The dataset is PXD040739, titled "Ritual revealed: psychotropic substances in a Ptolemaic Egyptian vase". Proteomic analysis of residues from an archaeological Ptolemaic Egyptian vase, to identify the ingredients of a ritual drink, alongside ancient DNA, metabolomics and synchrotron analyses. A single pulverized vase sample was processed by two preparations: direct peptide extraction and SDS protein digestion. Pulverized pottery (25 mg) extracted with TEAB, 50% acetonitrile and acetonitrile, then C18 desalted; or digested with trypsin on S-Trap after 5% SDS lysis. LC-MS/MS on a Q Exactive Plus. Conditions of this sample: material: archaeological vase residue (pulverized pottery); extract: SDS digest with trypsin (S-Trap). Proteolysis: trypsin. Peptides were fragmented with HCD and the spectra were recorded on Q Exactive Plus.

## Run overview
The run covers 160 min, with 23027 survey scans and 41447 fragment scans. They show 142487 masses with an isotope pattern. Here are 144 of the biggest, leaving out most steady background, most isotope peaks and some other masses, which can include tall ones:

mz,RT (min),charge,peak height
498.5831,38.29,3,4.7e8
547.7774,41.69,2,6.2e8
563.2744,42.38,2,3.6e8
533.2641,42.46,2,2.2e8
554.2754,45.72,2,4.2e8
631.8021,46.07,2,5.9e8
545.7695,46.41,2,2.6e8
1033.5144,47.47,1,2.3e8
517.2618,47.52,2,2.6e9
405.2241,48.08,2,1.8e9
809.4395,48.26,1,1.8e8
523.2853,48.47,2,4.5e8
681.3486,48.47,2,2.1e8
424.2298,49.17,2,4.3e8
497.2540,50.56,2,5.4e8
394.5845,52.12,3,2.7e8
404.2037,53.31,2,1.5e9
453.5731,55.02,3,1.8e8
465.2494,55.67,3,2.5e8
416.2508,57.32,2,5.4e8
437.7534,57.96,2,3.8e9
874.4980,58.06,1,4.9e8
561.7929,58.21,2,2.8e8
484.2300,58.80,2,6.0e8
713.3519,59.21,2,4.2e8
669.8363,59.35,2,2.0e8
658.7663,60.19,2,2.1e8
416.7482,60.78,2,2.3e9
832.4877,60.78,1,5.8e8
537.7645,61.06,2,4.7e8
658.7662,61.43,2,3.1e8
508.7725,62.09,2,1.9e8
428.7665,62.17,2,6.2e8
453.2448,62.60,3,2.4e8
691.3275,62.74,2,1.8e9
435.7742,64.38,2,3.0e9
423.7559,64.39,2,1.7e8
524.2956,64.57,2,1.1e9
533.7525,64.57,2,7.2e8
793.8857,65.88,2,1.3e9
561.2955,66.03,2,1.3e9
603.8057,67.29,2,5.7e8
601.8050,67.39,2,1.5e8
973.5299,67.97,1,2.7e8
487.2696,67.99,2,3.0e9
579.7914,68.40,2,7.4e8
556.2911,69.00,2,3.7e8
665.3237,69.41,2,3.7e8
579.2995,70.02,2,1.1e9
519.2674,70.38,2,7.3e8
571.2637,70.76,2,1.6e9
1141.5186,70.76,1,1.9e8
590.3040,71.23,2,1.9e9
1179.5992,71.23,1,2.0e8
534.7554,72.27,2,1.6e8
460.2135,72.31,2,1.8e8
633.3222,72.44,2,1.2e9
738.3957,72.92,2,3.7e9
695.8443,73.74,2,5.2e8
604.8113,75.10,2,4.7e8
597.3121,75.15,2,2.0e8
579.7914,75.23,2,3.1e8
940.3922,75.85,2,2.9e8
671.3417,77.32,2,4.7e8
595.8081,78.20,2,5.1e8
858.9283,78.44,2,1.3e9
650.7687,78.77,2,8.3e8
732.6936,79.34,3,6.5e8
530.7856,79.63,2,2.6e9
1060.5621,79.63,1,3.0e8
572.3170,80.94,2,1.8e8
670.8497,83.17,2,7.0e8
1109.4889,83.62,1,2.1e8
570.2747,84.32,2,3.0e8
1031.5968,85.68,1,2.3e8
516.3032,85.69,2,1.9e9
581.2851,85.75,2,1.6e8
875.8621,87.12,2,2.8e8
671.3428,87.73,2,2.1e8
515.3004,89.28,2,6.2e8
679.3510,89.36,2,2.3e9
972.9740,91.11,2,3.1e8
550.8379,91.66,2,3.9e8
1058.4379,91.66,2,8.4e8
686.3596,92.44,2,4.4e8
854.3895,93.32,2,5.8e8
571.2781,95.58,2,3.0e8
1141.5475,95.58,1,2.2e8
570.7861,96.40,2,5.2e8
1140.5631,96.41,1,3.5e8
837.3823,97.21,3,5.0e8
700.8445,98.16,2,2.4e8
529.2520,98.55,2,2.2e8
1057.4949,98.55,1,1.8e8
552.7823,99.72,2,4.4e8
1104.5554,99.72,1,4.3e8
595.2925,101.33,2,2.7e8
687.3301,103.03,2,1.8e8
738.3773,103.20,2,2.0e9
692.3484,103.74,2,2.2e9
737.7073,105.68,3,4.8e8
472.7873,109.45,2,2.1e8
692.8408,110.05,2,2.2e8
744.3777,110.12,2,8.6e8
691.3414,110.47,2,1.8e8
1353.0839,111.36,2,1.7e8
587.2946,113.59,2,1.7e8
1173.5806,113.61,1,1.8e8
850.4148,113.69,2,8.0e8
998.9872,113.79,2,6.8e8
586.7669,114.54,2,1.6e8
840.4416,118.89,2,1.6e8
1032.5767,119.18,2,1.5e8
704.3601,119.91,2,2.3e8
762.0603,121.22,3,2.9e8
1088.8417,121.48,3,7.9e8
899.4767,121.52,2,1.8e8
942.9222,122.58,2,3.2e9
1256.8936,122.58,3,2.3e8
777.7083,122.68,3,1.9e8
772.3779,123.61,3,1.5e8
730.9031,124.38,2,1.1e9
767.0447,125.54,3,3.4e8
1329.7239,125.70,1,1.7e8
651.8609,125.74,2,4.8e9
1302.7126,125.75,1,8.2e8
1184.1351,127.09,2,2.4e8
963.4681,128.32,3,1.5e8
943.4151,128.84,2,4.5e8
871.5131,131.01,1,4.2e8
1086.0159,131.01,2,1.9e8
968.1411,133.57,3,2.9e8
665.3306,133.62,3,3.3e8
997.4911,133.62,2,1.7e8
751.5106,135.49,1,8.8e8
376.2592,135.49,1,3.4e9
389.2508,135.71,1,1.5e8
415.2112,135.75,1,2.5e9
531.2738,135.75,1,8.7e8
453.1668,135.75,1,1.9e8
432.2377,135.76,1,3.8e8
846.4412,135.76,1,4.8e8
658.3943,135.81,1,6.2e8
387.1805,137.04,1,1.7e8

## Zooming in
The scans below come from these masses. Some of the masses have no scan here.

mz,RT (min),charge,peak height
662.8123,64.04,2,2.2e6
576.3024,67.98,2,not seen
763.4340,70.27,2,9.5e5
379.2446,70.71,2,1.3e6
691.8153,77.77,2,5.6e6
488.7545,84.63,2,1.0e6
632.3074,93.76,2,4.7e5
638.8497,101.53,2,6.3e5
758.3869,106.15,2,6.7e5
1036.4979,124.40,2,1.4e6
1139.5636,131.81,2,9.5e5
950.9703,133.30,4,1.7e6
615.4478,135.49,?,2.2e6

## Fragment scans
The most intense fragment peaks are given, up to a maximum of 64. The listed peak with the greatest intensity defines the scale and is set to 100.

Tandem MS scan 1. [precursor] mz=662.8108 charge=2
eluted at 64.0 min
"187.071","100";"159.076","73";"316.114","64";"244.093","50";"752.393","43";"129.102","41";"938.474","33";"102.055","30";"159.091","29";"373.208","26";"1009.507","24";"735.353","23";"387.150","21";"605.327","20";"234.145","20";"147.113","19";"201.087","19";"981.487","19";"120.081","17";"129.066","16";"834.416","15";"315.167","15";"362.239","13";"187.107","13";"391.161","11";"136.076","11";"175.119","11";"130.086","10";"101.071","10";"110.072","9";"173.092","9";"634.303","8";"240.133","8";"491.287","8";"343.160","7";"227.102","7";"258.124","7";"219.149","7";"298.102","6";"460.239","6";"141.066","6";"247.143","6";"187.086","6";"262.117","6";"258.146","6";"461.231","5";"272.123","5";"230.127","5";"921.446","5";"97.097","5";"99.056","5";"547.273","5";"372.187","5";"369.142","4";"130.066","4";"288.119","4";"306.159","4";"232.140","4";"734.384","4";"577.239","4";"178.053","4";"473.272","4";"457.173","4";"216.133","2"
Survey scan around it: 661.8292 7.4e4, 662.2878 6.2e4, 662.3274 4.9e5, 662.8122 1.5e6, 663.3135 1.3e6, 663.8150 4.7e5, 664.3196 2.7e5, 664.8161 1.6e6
Peptide: DAEAWFNEKSK
Est. probability: 0.99
Assigned peaks: 102.06 [imm E], 120.08 [imm F], 129.10 [y1-H2O], 130.09 [y1-NH3], 147.11 [y1], 159.08 [a2], 159.09 [imm W], 173.09 [int AE-CO], 187.07 [b2], 201.09 [int AE], 216.13 [y2-H2O], 230.13 [int AW-CO], 234.15 [y2], 240.13 [int EK-H2O], 244.09 [int NE], 258.12 [int AW], 258.15 [int EK], 262.12 [int FN], 272.12 [int AEA], 288.12 [a3], 298.10 [b3-H2O], 316.11 [b3], 362.24 [y3], 369.14 [b4-H2O], 372.19 [int NEK], 387.15 [b4], 391.16 [int FNE], 461.23 [y7-NH3(2+)], 473.27 [y4-H2O], 491.29 [y4], 577.24 [int WFNE], 605.33 [y5], 734.38 [y6-H2O], 752.39 [y6], 921.45 [y7-NH3], 938.47 [y7], 1009.51 [y8]

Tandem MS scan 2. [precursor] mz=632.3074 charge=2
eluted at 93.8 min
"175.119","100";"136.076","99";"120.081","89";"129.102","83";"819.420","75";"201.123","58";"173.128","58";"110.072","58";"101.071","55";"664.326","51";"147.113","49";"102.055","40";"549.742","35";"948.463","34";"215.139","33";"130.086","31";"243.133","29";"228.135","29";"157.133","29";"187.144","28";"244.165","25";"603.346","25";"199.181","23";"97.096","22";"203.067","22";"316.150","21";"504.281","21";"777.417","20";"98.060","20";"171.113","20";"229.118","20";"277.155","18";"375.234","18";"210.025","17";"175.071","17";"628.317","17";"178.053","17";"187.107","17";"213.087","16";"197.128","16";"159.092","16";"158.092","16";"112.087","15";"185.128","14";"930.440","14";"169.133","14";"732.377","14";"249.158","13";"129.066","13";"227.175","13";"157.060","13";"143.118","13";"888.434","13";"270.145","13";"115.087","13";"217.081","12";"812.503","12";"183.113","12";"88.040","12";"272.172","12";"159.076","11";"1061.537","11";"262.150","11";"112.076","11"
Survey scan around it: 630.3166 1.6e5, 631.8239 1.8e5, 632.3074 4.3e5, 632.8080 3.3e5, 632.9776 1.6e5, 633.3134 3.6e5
Peptide: SDLESQ[+0.9840]VESLR
Est. probability: 0.99
Assigned peaks: 88.04 [imm D], 102.06 [imm E], 112.09 [imm R-NH3], 158.09 [y1-NH3], 175.07 [a2], 175.12 [y1], 203.07 [b2], 316.15 [b3], 375.23 [y3], 504.28 [y4], 603.35 [y5], 819.42 [y7], 930.44 [y8-H2O], 948.46 [y8], 1061.54 [y9]

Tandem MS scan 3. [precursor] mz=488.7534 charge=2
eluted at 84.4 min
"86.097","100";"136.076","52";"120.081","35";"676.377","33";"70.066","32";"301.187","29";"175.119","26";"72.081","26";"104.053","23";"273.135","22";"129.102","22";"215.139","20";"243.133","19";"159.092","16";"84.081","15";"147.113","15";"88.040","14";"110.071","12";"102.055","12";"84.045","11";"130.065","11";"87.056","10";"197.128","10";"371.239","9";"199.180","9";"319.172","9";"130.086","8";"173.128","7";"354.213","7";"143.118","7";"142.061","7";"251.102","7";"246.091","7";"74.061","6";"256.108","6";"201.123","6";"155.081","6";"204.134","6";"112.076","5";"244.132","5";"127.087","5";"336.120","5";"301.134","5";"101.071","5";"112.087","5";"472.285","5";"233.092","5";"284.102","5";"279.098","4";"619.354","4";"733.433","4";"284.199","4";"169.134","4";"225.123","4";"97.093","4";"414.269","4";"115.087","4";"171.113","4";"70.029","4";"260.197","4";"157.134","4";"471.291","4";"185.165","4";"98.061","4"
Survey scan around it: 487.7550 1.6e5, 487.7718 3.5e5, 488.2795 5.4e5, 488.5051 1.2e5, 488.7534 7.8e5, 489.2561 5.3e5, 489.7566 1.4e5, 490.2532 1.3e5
Peptide: NWGFTPVR
Est. probability: 0.98
Assigned peaks: 70.07 [imm P], 72.08 [imm V], 74.06 [imm T], 87.06 [a1], 112.09 [imm R-NH3], 120.08 [imm F], 159.09 [imm W], 175.12 [y1], 273.14 [a2], 284.10 [b2-NH3], 301.13 [b2], 354.21 [y3-NH3], 371.24 [y3], 472.29 [y4], 619.35 [y5], 676.38 [y6]

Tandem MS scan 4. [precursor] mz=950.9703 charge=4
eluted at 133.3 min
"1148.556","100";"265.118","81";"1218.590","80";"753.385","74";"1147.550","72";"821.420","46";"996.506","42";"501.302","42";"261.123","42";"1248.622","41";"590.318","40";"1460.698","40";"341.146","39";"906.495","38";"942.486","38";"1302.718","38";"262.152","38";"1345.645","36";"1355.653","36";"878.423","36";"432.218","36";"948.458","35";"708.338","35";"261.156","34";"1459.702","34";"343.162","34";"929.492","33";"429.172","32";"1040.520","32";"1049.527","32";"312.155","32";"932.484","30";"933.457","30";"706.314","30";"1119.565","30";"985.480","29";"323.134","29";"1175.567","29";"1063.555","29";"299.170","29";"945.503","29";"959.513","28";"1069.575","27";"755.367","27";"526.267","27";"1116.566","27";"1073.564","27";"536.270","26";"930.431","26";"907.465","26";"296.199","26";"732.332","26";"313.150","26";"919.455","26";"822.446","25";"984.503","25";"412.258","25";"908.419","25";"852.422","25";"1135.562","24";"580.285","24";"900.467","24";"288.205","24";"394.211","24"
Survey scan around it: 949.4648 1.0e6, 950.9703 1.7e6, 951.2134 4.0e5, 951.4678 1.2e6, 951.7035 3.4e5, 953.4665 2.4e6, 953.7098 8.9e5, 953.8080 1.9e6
Peptide: TYAN[+0.9840]QDPVVGQFKPLLGIDAWEHAYYLQYQNR picked at isotope +2
Est. probability: 0.55
Not ruled out: TYANQ[+0.9840]DPVVGQFKPLLGIDAWEHAYYLQYQNR picked at isotope +2 (prob. 0.15); TYANQDPVVGQFKPLLGIDAWEHAYYLQYQNR picked at isotope +3 (prob. 0.15); TYANQDPVVGQ[+0.9840]FKPLLGIDAWEHAYYLQYQNR picked at isotope +2 (prob. 0.10)
A deamidated peptide is hard to tell from a heavier isotope of the unmodified one.
Assigned peaks (best match): 265.12 [b2], 296.20 [int PVV], 312.16 [int DPV], 341.15 [int QDP], 580.29 [y4], 708.34 [y5], 821.42 [y6], 984.50 [y7], 985.48 [y15(2+)], 1147.55 [y8], 1148.56 [y8 iso1], 1175.57 [y19(2+)], 1218.59 [y9], 1355.65 [y10]

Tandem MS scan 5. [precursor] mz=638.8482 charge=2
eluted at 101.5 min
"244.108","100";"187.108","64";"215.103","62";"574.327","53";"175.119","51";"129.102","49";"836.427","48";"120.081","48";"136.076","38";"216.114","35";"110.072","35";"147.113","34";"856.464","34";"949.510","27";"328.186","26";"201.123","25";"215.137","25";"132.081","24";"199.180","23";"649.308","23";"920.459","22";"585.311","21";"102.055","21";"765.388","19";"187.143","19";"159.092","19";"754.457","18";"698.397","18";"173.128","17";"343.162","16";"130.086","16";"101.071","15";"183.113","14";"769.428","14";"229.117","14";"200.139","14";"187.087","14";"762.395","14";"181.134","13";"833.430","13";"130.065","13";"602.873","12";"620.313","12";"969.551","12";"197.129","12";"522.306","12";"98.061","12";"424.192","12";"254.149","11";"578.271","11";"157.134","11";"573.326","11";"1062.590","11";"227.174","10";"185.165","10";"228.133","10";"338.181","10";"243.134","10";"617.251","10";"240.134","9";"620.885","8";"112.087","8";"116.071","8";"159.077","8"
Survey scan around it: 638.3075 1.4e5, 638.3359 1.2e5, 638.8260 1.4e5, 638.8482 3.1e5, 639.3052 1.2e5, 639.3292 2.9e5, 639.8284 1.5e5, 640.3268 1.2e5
Peptide: DVLLANEAIYR
Est. probability: 0.99
Assigned peaks: 102.06 [imm E], 112.09 [imm R-NH3], 136.08 [imm Y], 175.12 [y1], 187.11 [a2], 215.10 [b2], 328.19 [b3], 338.18 [y2], 522.31 [y4], 765.39 [y6], 836.43 [y7], 949.51 [y8], 1062.59 [y9]

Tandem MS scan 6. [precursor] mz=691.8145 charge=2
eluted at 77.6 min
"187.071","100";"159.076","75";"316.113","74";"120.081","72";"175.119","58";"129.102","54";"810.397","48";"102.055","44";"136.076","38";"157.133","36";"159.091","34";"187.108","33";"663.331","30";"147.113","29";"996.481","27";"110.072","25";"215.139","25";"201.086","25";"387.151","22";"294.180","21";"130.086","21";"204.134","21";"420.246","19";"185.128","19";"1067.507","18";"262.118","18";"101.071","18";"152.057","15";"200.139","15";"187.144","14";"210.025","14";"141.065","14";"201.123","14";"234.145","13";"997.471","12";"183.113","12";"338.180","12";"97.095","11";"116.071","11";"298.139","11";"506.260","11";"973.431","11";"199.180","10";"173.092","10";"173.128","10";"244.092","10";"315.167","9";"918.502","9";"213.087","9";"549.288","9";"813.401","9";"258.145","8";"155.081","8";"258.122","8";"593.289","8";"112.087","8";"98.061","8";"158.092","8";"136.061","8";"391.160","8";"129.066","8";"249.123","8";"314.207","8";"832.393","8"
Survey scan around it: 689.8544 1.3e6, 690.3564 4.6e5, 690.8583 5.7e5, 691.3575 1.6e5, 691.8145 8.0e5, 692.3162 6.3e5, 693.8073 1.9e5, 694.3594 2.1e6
Compared with scan 1, this peptide measures about 58.01 Da heavier. The peaks in common include that scan's b2, b3, b4, y1 and y2. Moved by the same mass: that scan's y3 to 420.25, y4 to 549.29, y5 to 663.33, y6 to 810.40, y7 to 996.48.
Peptide: DAEAWFNEK[+58.0055]SK
Est. probability: 0.75
Not ruled out: something else (prob. 0.25)
Assigned peaks: 102.06 [imm E], 120.08 [imm F], 129.10 [y1-H2O], 130.09 [y1-NH3], 147.11 [y1], 159.08 [a2], 159.09 [imm W], 173.09 [int AE-CO], 187.07 [b2], 201.09 [int AE], 234.15 [y2], 244.09 [int NE], 258.12 [int AW], 262.12 [int FN], 316.11 [b3], 387.15 [b4], 391.16 [int FNE], 420.25 [y3], 549.29 [y4], 663.33 [y5], 810.40 [y6], 996.48 [y7], 1067.51 [y8]

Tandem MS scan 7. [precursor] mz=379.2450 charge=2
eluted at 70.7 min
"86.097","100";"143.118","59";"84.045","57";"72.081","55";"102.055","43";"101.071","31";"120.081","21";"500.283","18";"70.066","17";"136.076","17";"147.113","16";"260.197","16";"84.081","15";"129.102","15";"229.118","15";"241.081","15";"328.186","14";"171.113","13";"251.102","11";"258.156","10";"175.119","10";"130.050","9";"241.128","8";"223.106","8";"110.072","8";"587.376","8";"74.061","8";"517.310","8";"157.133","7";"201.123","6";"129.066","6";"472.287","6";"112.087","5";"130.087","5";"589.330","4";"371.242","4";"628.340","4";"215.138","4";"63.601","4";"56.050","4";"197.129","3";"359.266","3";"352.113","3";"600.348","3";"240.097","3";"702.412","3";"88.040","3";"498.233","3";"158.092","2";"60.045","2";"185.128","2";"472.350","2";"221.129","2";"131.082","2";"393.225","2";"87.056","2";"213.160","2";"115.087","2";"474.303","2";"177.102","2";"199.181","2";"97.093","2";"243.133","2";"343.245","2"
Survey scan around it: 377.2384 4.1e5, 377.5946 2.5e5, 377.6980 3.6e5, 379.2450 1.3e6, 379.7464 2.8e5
Peptide: AVN[+0.9840]LVLK
Est. probability: 0.80
Not ruled out: something else (prob. 0.20)
Assigned peaks: 72.08 [imm V], 84.08 [imm K-NH3], 86.10 [imm L/I], 129.10 [y1-H2O], 130.09 [y1-NH3], 143.12 [a2], 147.11 [y1], 171.11 [b2], 260.20 [y2], 328.19 [int VN[+0.9840]L], 359.27 [y3], 472.35 [y4], 587.38 [y5]

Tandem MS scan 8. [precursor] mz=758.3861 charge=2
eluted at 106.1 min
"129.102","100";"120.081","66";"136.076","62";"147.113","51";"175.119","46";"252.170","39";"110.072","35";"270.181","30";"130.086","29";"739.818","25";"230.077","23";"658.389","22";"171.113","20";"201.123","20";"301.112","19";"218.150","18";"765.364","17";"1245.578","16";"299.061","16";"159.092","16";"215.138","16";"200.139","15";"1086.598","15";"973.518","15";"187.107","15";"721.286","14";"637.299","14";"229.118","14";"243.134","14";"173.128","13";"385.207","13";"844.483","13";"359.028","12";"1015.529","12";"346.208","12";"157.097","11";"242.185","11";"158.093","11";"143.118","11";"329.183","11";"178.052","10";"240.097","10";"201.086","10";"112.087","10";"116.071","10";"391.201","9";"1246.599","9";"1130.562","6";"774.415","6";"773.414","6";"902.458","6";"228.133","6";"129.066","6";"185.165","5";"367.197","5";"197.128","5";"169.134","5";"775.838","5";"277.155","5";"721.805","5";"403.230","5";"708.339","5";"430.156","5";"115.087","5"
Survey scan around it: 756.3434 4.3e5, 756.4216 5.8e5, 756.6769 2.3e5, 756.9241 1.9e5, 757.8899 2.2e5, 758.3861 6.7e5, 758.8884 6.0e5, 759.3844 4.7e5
Peptide: DNAELEK[+58.0055]LIQER
Est. probability: 0.75
Not ruled out: something else (prob. 0.25)
Assigned peaks: 112.09 [imm R-NH3], 158.09 [y1-NH3], 175.12 [y1], 230.08 [b2], 301.11 [b3], 430.16 [b4], 658.39 [y5], 844.48 [y6], 973.52 [y7], 1086.60 [y8]

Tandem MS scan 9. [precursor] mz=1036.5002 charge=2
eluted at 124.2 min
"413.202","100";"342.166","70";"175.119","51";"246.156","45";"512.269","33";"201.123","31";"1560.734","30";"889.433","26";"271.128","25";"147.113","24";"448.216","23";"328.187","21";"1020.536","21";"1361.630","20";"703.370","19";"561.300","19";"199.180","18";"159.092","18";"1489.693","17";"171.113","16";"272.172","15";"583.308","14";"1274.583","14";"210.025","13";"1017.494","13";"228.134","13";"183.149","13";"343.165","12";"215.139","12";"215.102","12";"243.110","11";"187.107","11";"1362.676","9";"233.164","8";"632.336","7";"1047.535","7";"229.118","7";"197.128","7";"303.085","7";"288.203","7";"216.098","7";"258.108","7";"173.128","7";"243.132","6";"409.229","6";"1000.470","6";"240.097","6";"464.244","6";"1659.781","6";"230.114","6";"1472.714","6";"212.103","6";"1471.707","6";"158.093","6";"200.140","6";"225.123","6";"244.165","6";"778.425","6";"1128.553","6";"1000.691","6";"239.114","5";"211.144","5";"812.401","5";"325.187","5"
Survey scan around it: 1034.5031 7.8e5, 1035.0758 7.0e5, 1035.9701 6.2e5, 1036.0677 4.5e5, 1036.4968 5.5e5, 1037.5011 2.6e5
Peptide: [+27.9949]-LEAAVAQSEQQGEAALSDAR
Est. probability: 0.90
Assigned peaks: 158.09 [y1-NH3], 171.11 [int AV], 173.13 [int LS-CO], 175.12 [y1], 201.12 [int LS], 216.10 [int QS], 230.11 [int EQ-CO], 240.10 [int EQ-H2O], 243.13 [a2], 246.16 [y2], 258.11 [int EQ], 271.13 [b2], 342.17 [b3], 413.20 [b4], 448.22 [y4], 512.27 [b5], 561.30 [y5], 583.31 [b6], 632.34 [y6], 703.37 [y7], 889.43 [y9], 1000.47 [y10-NH3], 1017.49 [y10], 1274.58 [y12], 1361.63 [y13], 1489.69 [y14], 1560.73 [y15], 1659.78 [y16]

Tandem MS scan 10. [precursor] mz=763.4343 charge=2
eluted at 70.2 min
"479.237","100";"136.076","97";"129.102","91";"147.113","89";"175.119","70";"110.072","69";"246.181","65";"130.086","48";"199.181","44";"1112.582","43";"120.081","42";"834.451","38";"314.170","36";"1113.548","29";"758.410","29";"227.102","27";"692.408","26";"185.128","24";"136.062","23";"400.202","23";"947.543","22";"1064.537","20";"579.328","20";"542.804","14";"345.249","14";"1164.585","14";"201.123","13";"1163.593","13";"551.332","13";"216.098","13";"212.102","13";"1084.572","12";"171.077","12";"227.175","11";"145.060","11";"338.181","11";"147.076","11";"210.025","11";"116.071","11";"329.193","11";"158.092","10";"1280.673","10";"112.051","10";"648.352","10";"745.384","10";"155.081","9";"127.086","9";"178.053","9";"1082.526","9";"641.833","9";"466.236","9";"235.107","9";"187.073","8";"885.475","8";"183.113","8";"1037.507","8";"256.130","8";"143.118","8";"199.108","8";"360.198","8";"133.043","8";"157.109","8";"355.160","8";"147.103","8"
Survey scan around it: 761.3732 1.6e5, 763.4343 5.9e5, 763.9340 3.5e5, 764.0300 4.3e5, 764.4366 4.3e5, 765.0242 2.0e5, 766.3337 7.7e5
Peptide: ILQSHISDTSVVVK
Est. probability: 0.90
Assigned peaks: 110.07 [imm H], 129.10 [y1-H2O], 130.09 [y1-NH3], 147.11 [y1], 199.18 [a2], 227.18 [b2], 246.18 [y2], 338.18 [int SHI], 345.25 [y3], 542.80 [y10(2+)], 551.33 [a5], 579.33 [b5], 641.83 [y12-NH3(2+)], 692.41 [b6], 834.45 [y8], 947.54 [y9], 1064.54 [b10-H2O], 1163.59 [b11-H2O], 1164.59 [b11-NH3], 1280.67 [b12]

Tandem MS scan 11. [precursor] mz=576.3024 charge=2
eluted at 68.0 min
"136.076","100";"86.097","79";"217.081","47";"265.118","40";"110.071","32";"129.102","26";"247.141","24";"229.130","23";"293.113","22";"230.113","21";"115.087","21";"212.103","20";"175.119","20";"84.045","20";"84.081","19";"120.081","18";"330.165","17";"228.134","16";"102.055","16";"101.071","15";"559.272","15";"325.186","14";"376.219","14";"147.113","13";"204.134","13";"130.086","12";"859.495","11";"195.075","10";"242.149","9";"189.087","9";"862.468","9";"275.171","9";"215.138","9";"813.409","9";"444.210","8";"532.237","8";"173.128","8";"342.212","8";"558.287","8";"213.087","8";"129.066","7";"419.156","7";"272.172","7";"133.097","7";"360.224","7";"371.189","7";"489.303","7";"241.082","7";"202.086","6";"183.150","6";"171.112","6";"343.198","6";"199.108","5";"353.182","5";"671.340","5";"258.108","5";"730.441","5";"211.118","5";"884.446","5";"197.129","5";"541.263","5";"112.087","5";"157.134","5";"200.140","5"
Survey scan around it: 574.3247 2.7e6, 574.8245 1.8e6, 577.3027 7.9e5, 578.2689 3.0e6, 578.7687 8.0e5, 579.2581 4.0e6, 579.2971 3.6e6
Peptide: YEELQITAGK
Est. probability: 0.85
Not ruled out: something else (prob. 0.15)
Assigned peaks: 84.05 [imm E-H2O], 84.08 [imm K-NH3], 86.10 [imm L/I], 101.07 [imm Q], 102.06 [imm E], 129.10 [y1-H2O], 130.09 [y1-NH3], 136.08 [imm Y], 147.11 [y1], 204.13 [y2], 212.10 [int TAG-H2O], 230.11 [int TAG], 265.12 [a2], 275.17 [y3], 293.11 [b2], 325.19 [int QIT-H2O], 343.20 [int QIT], 353.18 [int ELQ-H2O], 371.19 [int ELQ], 376.22 [y4], 489.30 [y5], 730.44 [y7], 859.50 [y8]

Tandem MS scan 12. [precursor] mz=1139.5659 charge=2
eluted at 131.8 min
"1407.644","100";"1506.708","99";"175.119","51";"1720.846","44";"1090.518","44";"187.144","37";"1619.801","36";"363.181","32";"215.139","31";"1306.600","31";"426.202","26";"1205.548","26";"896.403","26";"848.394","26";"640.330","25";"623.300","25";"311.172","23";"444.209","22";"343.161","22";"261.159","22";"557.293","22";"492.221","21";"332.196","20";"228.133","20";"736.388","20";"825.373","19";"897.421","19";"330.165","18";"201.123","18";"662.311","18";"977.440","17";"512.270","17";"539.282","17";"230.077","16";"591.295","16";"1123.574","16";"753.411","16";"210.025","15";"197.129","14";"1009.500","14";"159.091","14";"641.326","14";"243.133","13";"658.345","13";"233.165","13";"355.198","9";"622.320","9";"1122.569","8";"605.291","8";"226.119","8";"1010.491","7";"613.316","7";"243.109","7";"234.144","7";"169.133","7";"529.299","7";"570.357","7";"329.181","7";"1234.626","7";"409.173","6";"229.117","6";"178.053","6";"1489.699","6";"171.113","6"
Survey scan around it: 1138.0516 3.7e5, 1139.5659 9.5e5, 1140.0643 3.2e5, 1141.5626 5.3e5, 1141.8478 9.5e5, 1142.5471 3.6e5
Peptide: TLDNLTIVTTDLEQEVEGMR picked at isotope +1
Est. probability: 0.90
Assigned peaks: 175.12 [y1], 187.14 [a2], 197.13 [b2-H2O], 201.12 [int VT], 215.14 [b2], 228.13 [int NL], 229.12 [int LD], 230.08 [int DN], 243.13 [int LE], 311.17 [int NLT-H2O], 329.18 [int NLT], 330.17 [b3], 343.16 [int LDN], 363.18 [y3], 426.20 [b4-H2O], 444.21 [b4], 492.22 [y4], 529.30 [a5], 539.28 [b5-H2O], 557.29 [b5], 591.30 [y5], 640.33 [b6-H2O], 658.35 [b6], 753.41 [b7-H2O], 848.39 [y7], 977.44 [y8], 1090.52 [y9], 1205.55 [y10], 1306.60 [y11], 1407.64 [y12], 1489.70 [y13-NH3], 1506.71 [y13], 1619.80 [y14], 1720.85 [y15]

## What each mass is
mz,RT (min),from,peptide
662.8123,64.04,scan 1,DAEAWFNEKSK
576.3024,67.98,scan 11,YEELQITAGK
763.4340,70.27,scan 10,ILQSHISDTSVVVK
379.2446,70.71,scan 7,AVN[+0.9840]LVLK (uncertain)
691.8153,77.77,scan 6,DAEAWFNEK[+58.0055]SK (uncertain)
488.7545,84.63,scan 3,NWGFTPVR
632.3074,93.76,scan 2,SDLESQ[+0.9840]VESLR
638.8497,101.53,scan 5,DVLLANEAIYR
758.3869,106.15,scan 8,DNAELEK[+58.0055]LIQER (uncertain)
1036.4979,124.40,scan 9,[+27.9949]-LEAAVAQSEQQGEAALSDAR
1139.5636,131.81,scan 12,TLDNLTIVTTDLEQEVEGMR picked at isotope +1
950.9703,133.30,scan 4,TYAN[+0.9840]QDPVVGQFKPLLGIDAWEHAYYLQYQNR picked at isotope +2 (uncertain)
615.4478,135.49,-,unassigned